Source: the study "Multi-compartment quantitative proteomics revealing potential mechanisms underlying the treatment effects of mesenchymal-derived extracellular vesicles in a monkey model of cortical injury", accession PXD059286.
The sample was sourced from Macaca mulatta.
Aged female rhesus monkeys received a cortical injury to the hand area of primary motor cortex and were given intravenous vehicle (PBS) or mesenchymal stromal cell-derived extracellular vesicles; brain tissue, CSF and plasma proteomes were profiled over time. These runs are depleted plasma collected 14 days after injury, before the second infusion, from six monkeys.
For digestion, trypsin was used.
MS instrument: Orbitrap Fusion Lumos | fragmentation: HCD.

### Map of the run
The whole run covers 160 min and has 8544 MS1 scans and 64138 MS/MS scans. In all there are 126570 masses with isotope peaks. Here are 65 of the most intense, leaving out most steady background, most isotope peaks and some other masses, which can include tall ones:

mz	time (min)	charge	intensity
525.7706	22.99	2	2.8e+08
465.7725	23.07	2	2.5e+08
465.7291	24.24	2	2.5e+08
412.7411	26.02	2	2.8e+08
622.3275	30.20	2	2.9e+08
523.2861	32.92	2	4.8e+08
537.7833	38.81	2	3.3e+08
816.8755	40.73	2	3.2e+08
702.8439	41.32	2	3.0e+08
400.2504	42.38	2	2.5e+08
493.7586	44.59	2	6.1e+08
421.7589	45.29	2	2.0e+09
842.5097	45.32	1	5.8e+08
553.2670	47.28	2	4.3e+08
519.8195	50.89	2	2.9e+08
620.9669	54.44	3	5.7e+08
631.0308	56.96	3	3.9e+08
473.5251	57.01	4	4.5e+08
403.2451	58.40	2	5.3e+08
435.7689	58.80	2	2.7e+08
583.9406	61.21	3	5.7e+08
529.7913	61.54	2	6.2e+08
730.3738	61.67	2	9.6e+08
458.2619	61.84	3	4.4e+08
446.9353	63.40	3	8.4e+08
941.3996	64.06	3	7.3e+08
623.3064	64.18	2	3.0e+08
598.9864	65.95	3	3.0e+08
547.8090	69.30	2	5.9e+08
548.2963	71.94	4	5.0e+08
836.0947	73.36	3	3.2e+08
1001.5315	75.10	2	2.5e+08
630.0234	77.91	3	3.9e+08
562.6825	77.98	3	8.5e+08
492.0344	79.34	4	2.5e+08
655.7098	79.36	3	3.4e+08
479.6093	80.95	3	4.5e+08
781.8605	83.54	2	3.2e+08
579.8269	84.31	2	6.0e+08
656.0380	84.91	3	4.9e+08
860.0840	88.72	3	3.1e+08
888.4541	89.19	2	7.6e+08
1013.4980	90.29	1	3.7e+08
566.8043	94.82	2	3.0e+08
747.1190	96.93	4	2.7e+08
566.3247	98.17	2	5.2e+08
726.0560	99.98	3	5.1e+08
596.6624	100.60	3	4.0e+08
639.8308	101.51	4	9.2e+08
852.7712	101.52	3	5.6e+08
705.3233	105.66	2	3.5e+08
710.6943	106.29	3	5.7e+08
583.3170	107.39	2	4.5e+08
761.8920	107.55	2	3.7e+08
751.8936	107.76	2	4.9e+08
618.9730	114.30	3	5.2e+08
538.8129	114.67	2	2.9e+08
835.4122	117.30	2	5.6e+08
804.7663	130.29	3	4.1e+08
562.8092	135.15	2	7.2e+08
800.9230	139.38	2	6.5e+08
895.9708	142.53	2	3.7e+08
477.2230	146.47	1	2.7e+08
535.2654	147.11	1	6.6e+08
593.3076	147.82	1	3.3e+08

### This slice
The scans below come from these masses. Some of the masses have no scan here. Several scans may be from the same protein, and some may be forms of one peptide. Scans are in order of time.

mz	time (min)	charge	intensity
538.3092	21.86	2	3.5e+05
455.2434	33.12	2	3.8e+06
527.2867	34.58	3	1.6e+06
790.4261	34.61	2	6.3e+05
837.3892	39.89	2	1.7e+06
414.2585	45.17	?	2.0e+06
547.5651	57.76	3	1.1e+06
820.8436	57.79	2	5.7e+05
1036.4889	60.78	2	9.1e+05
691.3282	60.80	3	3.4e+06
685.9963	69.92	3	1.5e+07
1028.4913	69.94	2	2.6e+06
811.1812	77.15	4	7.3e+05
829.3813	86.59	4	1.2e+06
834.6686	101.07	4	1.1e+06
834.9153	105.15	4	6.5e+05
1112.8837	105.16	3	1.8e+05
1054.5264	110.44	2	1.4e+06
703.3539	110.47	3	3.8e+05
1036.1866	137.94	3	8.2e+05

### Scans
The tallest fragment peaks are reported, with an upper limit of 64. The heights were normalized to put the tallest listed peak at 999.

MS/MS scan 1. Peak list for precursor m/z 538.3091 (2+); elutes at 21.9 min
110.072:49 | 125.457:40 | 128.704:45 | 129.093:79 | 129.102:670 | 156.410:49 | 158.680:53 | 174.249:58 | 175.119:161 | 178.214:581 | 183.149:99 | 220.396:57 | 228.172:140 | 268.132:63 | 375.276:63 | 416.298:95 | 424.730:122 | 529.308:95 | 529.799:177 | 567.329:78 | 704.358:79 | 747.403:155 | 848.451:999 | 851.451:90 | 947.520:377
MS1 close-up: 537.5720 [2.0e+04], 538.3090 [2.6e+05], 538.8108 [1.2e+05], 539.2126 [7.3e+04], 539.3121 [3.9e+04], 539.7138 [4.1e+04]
First choice: KVTSEDLKR
Chance of being right: 99%
Alternatives: none in contention
Fragment matches: 175.119 = y_1 | 228.172 = b_2 | 416.298 = y_3 | 424.730 = y_7^2 | 529.308 = p-H2O^2 | 529.799 = p-NH3^2 | 747.403 = y_6 | 848.451 = y_7 | 947.520 = y_8

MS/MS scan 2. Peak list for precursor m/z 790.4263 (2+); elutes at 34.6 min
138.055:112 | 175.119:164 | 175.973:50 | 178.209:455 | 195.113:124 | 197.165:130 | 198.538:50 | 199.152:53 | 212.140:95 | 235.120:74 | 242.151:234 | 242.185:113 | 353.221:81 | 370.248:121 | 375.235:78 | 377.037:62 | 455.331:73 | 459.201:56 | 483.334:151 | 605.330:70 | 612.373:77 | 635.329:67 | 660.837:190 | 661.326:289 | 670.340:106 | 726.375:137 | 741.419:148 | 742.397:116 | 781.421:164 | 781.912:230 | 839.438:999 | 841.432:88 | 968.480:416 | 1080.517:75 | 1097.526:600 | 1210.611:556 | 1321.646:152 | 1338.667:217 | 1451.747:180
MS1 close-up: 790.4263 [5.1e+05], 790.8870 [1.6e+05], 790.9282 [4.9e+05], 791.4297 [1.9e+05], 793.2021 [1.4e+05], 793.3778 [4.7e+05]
First choice: KLQLEEPHTETVR
Chance of being right: 99%
Alternatives: none in contention
Fragment matches: 175.119 = y_1 | 235.120 = PH internal | 242.151 = LQ internal | 242.185 = b_2 | 353.221 = b_3-NH3 | 370.248 = b_3 | 375.235 = y_3 | 483.334 = b_4 | 605.330 = y_5 | 612.373 = b_5 | 660.837 = y_11-H2O^2 | 661.326 = y_11-NH3^2 | 726.375 = y_12^2 | 741.419 = b_6 | 742.397 = y_6 | 781.421 = p-H2O^2 | 781.912 = p-NH3^2 | 839.438 = y_7 | 968.480 = y_8 | 1080.517 = y_9-NH3 | 1097.526 = y_9 | 1210.611 = y_10 | 1321.646 = y_11-NH3 | 1338.667 = y_11 | 1451.747 = y_12

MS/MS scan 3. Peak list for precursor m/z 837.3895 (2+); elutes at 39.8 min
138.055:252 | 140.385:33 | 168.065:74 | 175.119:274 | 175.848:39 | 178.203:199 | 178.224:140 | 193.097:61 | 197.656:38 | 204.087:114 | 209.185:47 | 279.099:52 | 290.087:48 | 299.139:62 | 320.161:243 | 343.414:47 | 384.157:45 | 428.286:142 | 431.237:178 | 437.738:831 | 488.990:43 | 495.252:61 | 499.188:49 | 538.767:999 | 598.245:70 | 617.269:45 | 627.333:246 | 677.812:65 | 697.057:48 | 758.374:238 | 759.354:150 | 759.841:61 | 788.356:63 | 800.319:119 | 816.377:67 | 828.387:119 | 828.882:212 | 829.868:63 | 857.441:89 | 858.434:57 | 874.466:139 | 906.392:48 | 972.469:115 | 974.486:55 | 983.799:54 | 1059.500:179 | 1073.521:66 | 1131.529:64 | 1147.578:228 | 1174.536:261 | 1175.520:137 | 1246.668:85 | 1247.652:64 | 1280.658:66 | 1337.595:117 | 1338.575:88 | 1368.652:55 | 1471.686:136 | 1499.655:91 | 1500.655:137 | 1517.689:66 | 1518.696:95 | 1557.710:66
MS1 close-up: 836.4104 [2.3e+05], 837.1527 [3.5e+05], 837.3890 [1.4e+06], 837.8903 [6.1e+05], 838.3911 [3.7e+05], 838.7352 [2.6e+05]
First choice: VGYYDSDVMGRGQAR
Chance of being right: 99%
Alternatives: none in contention
Fragment matches: 175.119 = y_1 | 279.099 = YD internal | 320.161 = b_3 | 384.157 = GYY internal | 431.237 = y_4 | 437.738 = y_8^2 | 495.252 = y_9^2 | 538.767 = y_10^2 | 598.245 = b_5 | 627.333 = y_6-NH3 | 677.812 = y_12^2 | 758.374 = y_7-NH3 | 759.354 = y_13^2 | 800.319 = b_7 | 828.387 = p-H2O^2 | 828.882 = p-NH3^2 | 857.441 = y_8-NH3 | 874.466 = y_8 | 972.469 = y_9-NH3 | 1059.500 = y_10-NH3 | 1174.536 = y_11-NH3 | 1337.595 = y_12-NH3 | 1499.655 = b_14 | 1500.655 = y_13-NH3 | 1517.689 = y_13 | 1518.696 = y_13 13C

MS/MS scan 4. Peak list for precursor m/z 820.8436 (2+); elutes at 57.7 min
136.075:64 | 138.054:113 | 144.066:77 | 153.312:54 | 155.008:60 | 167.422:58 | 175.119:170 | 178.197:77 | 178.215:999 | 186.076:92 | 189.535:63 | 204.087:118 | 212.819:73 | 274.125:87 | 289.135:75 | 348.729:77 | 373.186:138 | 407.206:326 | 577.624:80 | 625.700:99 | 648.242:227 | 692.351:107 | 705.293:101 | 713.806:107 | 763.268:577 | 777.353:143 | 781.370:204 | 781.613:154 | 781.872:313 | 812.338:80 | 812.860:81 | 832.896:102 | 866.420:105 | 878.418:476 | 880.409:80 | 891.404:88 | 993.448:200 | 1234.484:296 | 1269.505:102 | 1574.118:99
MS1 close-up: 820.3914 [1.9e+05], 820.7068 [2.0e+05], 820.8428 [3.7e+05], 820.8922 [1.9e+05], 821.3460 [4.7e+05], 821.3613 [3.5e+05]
First choice: SERC(cam)DDWGLDTMR
Chance of being right: 99%
Alternatives: none in contention
Fragment matches: 175.119 = y_1 | 289.135 = y_2-NH3 | 373.186 = b_3 | 407.206 = y_3 | 648.242 = b_5 | 692.351 = y_6 | 763.268 = b_6 | 812.338 = p-NH3^2 | 878.418 = y_7 | 993.448 = y_8 | 1234.484 = b_10

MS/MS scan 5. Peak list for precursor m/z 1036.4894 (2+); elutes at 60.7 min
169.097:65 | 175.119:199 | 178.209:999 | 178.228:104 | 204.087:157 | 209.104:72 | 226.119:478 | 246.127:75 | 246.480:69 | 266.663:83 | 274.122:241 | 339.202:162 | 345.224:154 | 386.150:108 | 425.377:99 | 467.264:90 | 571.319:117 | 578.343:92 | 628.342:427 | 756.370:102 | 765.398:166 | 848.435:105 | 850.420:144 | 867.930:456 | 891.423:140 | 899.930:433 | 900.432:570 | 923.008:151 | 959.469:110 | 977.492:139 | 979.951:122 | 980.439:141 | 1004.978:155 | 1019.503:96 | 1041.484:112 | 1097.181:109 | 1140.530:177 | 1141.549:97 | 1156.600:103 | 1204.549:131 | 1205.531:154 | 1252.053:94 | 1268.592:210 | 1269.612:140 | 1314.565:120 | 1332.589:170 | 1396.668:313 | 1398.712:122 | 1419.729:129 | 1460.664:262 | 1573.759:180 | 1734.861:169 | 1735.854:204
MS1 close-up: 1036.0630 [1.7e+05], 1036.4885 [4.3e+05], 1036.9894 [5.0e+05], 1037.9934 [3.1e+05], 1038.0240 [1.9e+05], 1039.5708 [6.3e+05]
First choice: IC(cam)PQLQQYEM(ox)HGPEGLR
Chance of being right: 99%
Alternatives: none in contention
Fragment matches: 175.119 = y_1 | 246.127 = a_2 | 274.122 = b_2 | 339.202 = PQL internal | 345.224 = y_3 | 386.150 = C(cam)PQ internal | 467.264 = PQLQ internal | 571.319 = y_5 | 628.342 = y_6 | 765.398 = y_7 | 848.435 = y_8-CH4SO | 850.420 = b_7-H2O | 867.930 = y_15-CH4SO^2 | 891.423 = y_15-NH3^2 | 899.930 = y_15^2 | 900.432 = y_15^2 13C | 979.951 = y_16^2 | 1041.484 = y_9 | 1204.549 = y_10 | 1332.589 = y_11 | 1396.668 = y_12-CH4SO | 1460.664 = y_12 | 1573.759 = y_13 | 1734.861 = y_15-CH4SO | 1735.854 = y_15-CH4SO 13C

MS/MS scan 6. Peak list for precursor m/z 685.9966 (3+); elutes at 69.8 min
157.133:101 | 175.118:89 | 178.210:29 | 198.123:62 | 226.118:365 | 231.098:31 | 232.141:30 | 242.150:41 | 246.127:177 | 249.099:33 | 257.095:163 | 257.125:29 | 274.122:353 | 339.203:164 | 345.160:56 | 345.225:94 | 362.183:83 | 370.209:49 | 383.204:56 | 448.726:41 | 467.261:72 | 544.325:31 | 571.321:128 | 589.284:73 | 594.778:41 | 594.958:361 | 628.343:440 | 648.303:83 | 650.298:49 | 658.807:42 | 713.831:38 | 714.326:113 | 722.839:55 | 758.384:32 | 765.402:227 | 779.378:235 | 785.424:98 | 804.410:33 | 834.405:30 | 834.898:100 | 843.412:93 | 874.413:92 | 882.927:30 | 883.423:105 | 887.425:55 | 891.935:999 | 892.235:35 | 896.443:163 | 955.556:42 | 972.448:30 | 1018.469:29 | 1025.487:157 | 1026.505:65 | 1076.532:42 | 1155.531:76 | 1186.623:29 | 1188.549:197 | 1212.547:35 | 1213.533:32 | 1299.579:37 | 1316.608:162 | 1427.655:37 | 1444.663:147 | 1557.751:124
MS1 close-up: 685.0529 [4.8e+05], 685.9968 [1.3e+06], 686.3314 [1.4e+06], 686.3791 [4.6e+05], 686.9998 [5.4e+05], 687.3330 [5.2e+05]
Compared with scan 5, this peptide measures about 16.00 Da lighter. The peaks in common include scan 5's b_2, y_1, y_3, y_5, y_6 and y_7. Shifted by that mass: scan 5's y_9 to 1025.487, y_10 to 1188.549, y_11 to 1316.608, y_12 to 1444.663, y_13 to 1557.751.
First choice: IC(cam)PQLQQYEMHGPEGLR
Chance of being right: 99%
Alternatives: none in contention
Fragment matches: 175.118 = y_1 | 198.123 = PQ-CO internal | 226.118 = PQ internal | 242.150 = QL internal | 246.127 = a_2 | 257.125 = QQ internal | 274.122 = b_2 | 339.203 = PQL internal | 345.225 = y_3 | 370.209 = QLQ internal | 383.204 = y_7^2 | 448.726 = y_8^2 | 467.261 = PQLQ internal | 571.321 = y_5 | 594.778 = y_10^2 | 594.958 = y_15^3 | 628.343 = y_6 | 648.303 = y_16^3 | 650.298 = y_11-NH3^2 | 658.807 = y_11^2 | 713.831 = y_12-H2O^2 | 714.326 = y_12-NH3^2 | 722.839 = y_12^2 | 758.384 = PQLQQY internal | 765.402 = y_7 | 779.378 = y_13^2 | 834.405 = y_14-H2O^2 | 834.898 = y_14-NH3^2 | 843.412 = y_14^2 | 882.927 = y_15-H2O^2 | 883.423 = y_15-NH3^2 | 891.935 = y_15^2 | 896.443 = y_8 | 1025.487 = y_9 | 1188.549 = y_10 | 1299.579 = y_11-NH3 | 1316.608 = y_11 | 1444.663 = y_12 | 1557.751 = y_13

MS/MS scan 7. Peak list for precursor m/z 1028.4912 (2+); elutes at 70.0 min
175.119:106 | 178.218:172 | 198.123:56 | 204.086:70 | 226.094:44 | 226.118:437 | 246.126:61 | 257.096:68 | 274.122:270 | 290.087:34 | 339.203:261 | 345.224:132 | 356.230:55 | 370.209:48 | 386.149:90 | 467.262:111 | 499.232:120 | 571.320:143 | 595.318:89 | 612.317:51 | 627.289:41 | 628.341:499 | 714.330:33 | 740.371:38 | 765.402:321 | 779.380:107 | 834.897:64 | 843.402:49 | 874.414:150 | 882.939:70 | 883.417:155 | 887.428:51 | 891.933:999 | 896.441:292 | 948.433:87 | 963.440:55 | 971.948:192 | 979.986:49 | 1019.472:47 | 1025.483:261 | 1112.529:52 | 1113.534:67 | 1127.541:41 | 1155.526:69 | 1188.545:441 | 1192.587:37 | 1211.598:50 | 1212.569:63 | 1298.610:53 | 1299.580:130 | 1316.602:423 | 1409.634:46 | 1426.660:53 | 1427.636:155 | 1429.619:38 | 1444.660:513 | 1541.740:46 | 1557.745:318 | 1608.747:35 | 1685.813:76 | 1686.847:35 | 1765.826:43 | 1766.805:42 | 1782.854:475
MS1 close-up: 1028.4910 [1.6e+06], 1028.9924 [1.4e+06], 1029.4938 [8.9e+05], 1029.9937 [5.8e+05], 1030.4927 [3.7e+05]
Same neutral mass as scan 6, in a different charge state and at about the same time. Shared peaks include that scan's y_9, y_10, y_11, y_12, y_13, y_13^2, y_14^2 and y_15^2.
First choice: IC(cam)PQLQQYEMHGPEGLR
Chance of being right: 99%
Alternatives: none in contention
Fragment matches: 175.119 = y_1 | 198.123 = PQ-CO internal | 226.118 = PQ internal | 246.126 = a_2 | 274.122 = b_2 | 339.203 = PQL internal | 345.224 = y_3 | 370.209 = QLQ internal | 386.149 = C(cam)PQ internal | 467.262 = PQLQ internal | 499.232 = b_4 | 571.320 = y_5 | 595.318 = PQLQQ internal | 612.317 = b_5 | 628.341 = y_6 | 740.371 = b_6 | 765.402 = y_7 | 779.380 = y_13^2 | 834.897 = y_14-NH3^2 | 843.402 = y_14^2 | 883.417 = y_15-NH3^2 | 891.933 = y_15^2 | 896.441 = y_8 | 963.440 = y_16-NH3^2 | 971.948 = y_16^2 | 1025.483 = y_9 | 1188.545 = y_10 | 1299.580 = y_11-NH3 | 1316.602 = y_11 | 1426.660 = y_12-H2O | 1427.636 = y_12-NH3 | 1444.660 = y_12 | 1557.745 = y_13 | 1685.813 = y_14 | 1765.826 = y_15-NH3 | 1782.854 = y_15

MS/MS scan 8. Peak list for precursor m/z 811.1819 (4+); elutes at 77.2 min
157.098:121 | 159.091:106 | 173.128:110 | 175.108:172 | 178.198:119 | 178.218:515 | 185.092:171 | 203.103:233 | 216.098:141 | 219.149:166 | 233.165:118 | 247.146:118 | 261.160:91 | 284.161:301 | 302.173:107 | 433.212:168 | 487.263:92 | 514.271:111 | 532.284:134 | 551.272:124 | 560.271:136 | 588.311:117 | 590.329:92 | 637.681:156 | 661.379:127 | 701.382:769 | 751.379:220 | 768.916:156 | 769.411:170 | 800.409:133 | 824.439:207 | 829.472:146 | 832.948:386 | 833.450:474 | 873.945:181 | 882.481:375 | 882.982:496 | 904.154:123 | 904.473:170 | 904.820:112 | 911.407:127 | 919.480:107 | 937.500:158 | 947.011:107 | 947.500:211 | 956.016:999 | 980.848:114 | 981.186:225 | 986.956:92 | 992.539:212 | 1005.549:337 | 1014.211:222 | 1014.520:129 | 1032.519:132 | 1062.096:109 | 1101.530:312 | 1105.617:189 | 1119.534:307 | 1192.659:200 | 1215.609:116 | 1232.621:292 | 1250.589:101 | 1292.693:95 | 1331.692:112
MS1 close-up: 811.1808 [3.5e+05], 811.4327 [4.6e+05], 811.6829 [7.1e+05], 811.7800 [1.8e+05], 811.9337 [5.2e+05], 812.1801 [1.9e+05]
First choice: TTVMVKNEESLVFVQTDKSIYKPEQTVK
Chance of being right: 99%
Alternatives: none in contention
Fragment matches: 175.108 = a_2 | 185.092 = b_2-H2O | 203.103 = b_2 | 219.149 = VF-CO internal | 247.146 = VF internal | 284.161 = b_3-H2O | 302.173 = b_3 | 433.212 = b_4 | 514.271 = b_5-H2O | 532.284 = b_5 | 551.272 = b_10-H2O^2 | 560.271 = b_10^2 | 588.311 = y_10-NH3^2 | 637.681 = y_16^3 | 701.382 = y_6 | 768.916 = y_13^2 | 769.411 = y_13^2 13C | 824.439 = y_14-NH3^2 | 829.472 = y_7 | 832.948 = y_14^2 | 833.450 = y_14^2 13C | 882.481 = y_15^2 | 882.982 = y_15^2 13C | 904.154 = y_23^3 | 947.011 = y_16-H2O^2 | 947.500 = y_16-NH3^2 | 956.016 = y_16^2 | 980.848 = y_25^3 | 981.186 = y_25^3 13C | 992.539 = y_8 | 1005.549 = y_17^2 | 1032.519 = b_9 | 1062.096 = y_18^2 | 1101.530 = b_10-H2O | 1105.617 = y_9 | 1119.534 = b_10 | 1192.659 = y_10 | 1215.609 = b_11-NH3 | 1232.621 = b_11 | 1331.692 = b_12

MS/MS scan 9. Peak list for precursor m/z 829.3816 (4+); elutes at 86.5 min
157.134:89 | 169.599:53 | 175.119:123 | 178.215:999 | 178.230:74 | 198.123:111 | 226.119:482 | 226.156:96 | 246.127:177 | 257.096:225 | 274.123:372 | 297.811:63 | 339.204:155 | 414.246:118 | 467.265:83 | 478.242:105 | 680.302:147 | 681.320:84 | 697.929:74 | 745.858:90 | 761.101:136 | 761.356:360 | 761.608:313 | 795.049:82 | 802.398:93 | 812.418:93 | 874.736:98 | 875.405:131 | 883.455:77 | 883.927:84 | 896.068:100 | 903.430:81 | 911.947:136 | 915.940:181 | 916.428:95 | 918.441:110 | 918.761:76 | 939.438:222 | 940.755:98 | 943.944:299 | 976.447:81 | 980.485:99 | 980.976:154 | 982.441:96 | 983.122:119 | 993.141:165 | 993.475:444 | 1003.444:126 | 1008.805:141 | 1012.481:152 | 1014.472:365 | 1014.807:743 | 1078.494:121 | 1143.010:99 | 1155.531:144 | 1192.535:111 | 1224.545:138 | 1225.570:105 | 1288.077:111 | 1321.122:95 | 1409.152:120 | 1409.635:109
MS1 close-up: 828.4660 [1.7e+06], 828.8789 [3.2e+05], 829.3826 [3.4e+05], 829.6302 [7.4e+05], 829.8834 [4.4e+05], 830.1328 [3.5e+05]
Relative to scan 6, the neutral mass is about 1258.53 Da heavier. The peaks in common include scan 6's b_2 and y_1. Moved by the same mass, divided by the ion's charge: scan 6's y_7^2 to 1012.481 (y_18^2 here), y_11^2 to 1288.077 (y_22^2 here), y_15^3 to 1014.472 (y_26^3 here).
First choice: IC(cam)PQLQQYEMHGPEGLRVGYYDSDVM(ox)GR
Chance of being right: 90%
Alternatives: none in contention
Fragment matches: 175.119 = y_1 | 246.127 = a_2 | 274.123 = b_2 | 339.204 = PQL internal | 414.246 = y_4-CH4SO | 467.265 = PQLQ internal | 478.242 = y_4 | 680.302 = y_6 | 761.101 = y_26^4 | 761.356 = y_26^4 13C | 761.608 = y_26^4 13C2 | 911.947 = y_17-CH4SO^2 | 939.438 = y_24^3 | 943.944 = y_17^2 | 1012.481 = y_18^2 | 1014.472 = y_26^3 | 1014.807 = y_26^3 13C | 1288.077 = y_22^2

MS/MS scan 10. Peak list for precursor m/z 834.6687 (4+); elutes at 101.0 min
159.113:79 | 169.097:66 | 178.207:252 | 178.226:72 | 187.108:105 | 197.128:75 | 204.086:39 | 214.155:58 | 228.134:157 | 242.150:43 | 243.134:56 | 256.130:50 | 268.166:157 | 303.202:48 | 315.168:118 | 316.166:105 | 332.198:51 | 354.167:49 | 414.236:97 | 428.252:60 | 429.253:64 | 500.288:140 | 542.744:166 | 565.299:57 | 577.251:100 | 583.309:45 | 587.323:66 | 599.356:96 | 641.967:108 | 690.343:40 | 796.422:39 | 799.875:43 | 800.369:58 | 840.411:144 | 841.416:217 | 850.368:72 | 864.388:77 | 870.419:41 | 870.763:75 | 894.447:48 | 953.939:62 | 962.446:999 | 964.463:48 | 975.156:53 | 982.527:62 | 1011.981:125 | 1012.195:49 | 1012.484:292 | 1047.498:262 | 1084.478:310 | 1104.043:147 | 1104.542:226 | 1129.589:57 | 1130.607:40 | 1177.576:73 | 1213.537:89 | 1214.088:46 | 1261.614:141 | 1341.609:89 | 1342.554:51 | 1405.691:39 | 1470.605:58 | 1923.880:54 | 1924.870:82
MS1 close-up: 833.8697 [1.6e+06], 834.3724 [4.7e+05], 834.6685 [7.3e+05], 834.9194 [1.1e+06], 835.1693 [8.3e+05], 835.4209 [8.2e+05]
First choice: VSVQLEASPAFLAVPVEKEQEPHC(cam)IC(cam)ANGR
Chance of being right: 99%
Alternatives: none in contention
Fragment matches: 159.113 = a_2 | 169.097 = b_2-H2O | 187.108 = b_2 | 197.128 = VP internal | 214.155 = QL-CO internal | 228.134 = VQ internal | 242.150 = QL internal | 243.134 = LE internal | 256.130 = ASP internal | 268.166 = b_3-H2O | 315.168 = SVQ internal | 316.166 = PAF internal | 332.198 = AFL internal | 414.236 = b_4 | 428.252 = SVQL internal | 429.253 = PAFL internal | 500.288 = PAFLA internal | 542.744 = y_9^2 | 577.251 = y_5 | 583.309 = PVEKE internal | 599.356 = PAFLAV internal | 641.967 = y_16^3 | 690.343 = y_6 | 796.422 = b_8-H2O | 799.875 = y_13^2 | 841.416 = y_22^3 | 850.368 = y_7 | 864.388 = y_14^2 | 870.419 = y_23^3 | 894.447 = b_9-NH3 | 953.939 = y_16-NH3^2 | 962.446 = y_16^2 | 982.527 = b_10 | 1011.981 = y_17^2 | 1012.484 = y_17^2 13C | 1047.498 = y_18^2 | 1084.478 = y_9 | 1104.043 = y_19^2 | 1104.542 = y_19^2 13C | 1129.589 = b_11 | 1177.576 = y_20^2 | 1213.537 = y_10 | 1261.614 = y_22^2 | 1470.605 = y_12 | 1923.880 = y_16 | 1924.870 = y_16 13C

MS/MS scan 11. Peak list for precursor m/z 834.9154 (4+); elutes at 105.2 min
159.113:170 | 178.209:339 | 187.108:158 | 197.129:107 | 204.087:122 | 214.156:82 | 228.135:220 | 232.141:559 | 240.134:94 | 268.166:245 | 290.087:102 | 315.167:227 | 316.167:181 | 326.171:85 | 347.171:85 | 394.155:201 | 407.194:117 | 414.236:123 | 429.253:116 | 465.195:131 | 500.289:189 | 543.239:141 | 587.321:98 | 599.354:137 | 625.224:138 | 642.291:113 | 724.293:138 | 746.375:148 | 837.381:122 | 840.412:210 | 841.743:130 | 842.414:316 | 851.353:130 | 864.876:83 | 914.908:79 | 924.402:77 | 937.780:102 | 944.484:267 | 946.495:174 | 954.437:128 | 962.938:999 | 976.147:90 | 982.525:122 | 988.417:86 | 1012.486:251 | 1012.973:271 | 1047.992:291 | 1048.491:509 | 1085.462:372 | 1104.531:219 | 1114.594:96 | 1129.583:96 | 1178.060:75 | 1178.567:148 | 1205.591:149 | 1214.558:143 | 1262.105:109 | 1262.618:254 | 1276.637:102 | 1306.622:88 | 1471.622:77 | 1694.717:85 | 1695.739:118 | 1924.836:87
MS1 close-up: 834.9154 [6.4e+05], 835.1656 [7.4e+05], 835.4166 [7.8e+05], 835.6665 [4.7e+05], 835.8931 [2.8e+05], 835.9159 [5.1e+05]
Relative to scan 10, this peptide measures about 0.99 Da heavier. Shared peaks include scan 10's b_2, b_4, b_10 and b_11. Shifted by that mass, divided by the ion's charge: that scan's y_7 to 851.353, y_9 to 1085.462, y_9^2 to 543.239, y_12 to 1471.622, y_14^2 to 864.876.
First choice: VSVQLEASPAFLAVPVEKEQEPHC(cam)IC(cam)AN(deam)GR
Chance of being right: 99%
Alternatives: none in contention
Fragment matches: 159.113 = a_2 | 187.108 = b_2 | 197.129 = VP internal | 228.135 = VQ internal | 232.141 = y_2 | 268.166 = b_3-H2O | 315.167 = SVQ internal | 316.167 = PAF internal | 326.171 = PVE internal | 347.171 = y_3 | 414.236 = b_4 | 429.253 = PAFL internal | 500.289 = PAFLA internal | 543.239 = y_9^2 | 599.354 = PAFLAV internal | 642.291 = y_16^3 | 841.743 = y_22^3 | 851.353 = y_7 | 864.876 = y_14^2 | 954.437 = y_16-NH3^2 | 962.938 = y_16^2 | 982.525 = b_10 | 988.417 = y_8 | 1012.486 = y_17^2 | 1047.992 = y_18^2 | 1048.491 = y_18^2 13C | 1085.462 = y_9 | 1104.531 = y_19^2 | 1129.583 = b_11 | 1178.060 = y_20^2 | 1178.567 = y_20^2 13C | 1262.105 = y_22^2 | 1262.618 = y_22^2 13C | 1471.622 = y_12 | 1924.836 = y_16

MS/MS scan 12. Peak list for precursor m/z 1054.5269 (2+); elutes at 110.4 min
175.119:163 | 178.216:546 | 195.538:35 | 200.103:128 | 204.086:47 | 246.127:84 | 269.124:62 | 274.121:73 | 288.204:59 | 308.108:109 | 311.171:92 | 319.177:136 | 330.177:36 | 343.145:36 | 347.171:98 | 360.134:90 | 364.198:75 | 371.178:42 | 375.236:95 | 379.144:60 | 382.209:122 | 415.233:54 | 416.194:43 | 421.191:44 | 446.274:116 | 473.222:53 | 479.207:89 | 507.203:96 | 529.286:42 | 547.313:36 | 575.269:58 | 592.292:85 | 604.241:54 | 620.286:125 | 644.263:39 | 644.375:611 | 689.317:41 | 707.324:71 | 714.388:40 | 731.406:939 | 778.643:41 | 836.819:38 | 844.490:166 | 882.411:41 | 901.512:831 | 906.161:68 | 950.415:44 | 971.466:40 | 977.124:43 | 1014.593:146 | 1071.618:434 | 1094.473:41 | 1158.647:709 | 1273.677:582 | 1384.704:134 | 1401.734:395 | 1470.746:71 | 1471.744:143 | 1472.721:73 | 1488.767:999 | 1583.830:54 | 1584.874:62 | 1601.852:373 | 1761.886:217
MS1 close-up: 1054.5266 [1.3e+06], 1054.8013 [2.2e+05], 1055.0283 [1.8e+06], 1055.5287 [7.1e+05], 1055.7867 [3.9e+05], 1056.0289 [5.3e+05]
First choice: AGAFC(cam)LSQDSGLGISPTASLR
Chance of being right: 99%
Alternatives: none in contention
Fragment matches: 175.119 = y_1 | 200.103 = b_3 | 246.127 = C(cam)L-CO internal | 274.121 = C(cam)L internal | 288.204 = y_2 | 308.108 = FC(cam) internal | 319.177 = a_4 | 347.171 = b_4 | 375.236 = y_3 | 379.144 = AFC(cam) internal | 421.191 = FC(cam)L internal | 446.274 = y_4 | 479.207 = a_5 | 507.203 = b_5 | 592.292 = a_6 | 620.286 = b_6 | 644.375 = y_6 | 707.324 = b_7 | 731.406 = y_7 | 844.490 = y_8 | 901.512 = y_9 | 1014.593 = y_10 | 1071.618 = y_11 | 1158.647 = y_12 | 1273.677 = y_13 | 1384.704 = y_14-NH3 | 1401.734 = y_14 | 1470.746 = y_15-H2O | 1471.744 = y_15-NH3 | 1488.767 = y_15 | 1583.830 = y_16-H2O | 1601.852 = y_16 | 1761.886 = y_17

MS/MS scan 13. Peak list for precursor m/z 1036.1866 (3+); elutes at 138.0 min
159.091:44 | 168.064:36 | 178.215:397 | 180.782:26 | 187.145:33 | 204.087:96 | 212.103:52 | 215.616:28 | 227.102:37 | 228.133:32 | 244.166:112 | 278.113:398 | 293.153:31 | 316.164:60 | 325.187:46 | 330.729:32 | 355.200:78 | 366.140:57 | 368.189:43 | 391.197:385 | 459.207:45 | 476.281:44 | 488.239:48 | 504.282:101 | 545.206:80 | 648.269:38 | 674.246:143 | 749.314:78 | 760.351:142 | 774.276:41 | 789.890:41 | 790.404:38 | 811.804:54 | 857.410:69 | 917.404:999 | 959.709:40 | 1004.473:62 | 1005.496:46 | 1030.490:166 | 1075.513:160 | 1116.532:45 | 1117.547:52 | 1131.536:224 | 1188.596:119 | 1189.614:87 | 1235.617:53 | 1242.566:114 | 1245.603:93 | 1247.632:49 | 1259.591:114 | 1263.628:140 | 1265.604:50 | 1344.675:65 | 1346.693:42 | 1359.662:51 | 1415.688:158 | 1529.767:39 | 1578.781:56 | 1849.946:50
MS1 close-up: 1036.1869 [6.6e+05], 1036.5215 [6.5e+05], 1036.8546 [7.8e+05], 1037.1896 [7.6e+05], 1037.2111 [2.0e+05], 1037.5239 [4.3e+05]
First choice: YNILPEKEEFPFALGVQTLPATC(cam)DEPK
Chance of being right: 99%
Alternatives: none in contention
Fragment matches: 227.102 = PE internal | 228.133 = NI internal | 244.166 = y_2 | 278.113 = b_2 | 316.164 = PFA internal | 355.200 = y_3-H2O | 391.197 = b_3 | 459.207 = y_8^2 | 488.239 = y_4 | 504.282 = b_4 | 545.206 = PATC(cam)D internal | 648.269 = y_5 | 674.246 = PATC(cam)DE internal | 749.314 = y_6 | 760.351 = PEKEEF internal | 789.890 = b_13^2 | 917.404 = y_8 | 1030.490 = y_9 | 1116.532 = y_20-NH3^2 | 1131.536 = y_10 | 1242.566 = y_11-NH3 | 1245.603 = b_10-H2O | 1259.591 = y_11 | 1263.628 = b_10 | 1415.688 = y_13 | 1578.781 = b_13

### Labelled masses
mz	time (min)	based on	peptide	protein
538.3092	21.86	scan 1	KVTSEDLKR	IL1RAP
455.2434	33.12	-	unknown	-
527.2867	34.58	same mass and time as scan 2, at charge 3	KLQLEEPHTETVR	A2M
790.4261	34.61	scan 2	KLQLEEPHTETVR	A2M
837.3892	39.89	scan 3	VGYYDSDVMGRGQAR	A2M
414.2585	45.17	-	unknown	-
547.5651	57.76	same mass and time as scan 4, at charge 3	SERC(cam)DDWGLDTMR	IL1RAP
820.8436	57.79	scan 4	SERC(cam)DDWGLDTMR	IL1RAP
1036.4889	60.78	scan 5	IC(cam)PQLQQYEM(ox)HGPEGLR	A2M
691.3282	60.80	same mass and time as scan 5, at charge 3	IC(cam)PQLQQYEM(ox)HGPEGLR	A2M
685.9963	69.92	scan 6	IC(cam)PQLQQYEMHGPEGLR	A2M
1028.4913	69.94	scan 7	IC(cam)PQLQQYEMHGPEGLR	A2M
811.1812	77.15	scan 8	TTVMVKNEESLVFVQTDKSIYKPEQTVK	A2M
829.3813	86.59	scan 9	IC(cam)PQLQQYEMHGPEGLRVGYYDSDVM(ox)GR	A2M
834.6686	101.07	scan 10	VSVQLEASPAFLAVPVEKEQEPHC(cam)IC(cam)ANGR	A2M
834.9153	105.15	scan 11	VSVQLEASPAFLAVPVEKEQEPHC(cam)IC(cam)AN(deam)GR	A2M
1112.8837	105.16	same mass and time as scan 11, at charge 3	VSVQLEASPAFLAVPVEKEQEPHC(cam)IC(cam)AN(deam)GR	A2M
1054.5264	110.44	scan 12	AGAFC(cam)LSQDSGLGISPTASLR	A2M
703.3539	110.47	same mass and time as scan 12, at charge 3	AGAFC(cam)LSQDSGLGISPTASLR	A2M
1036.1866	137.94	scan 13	YNILPEKEEFPFALGVQTLPATC(cam)DEPK	A2M

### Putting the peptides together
- Scans 1 and 4: 2 peptides of Interleukin-1 receptor accessory protein (IL1RAP, P59822). These scans cover residues 21-33 and 320-328 of its 570 residues.
- Scans 2, 3, 5, 6, 7, 8, 9, 10, 11, 12 and 13: 8 peptides of Alpha-2-macroglobulin (A2M, I0FKF5). These scans cover residues 118-145, 688-732, 767-787, 824-853 and 1330-1356 of its 1474 residues.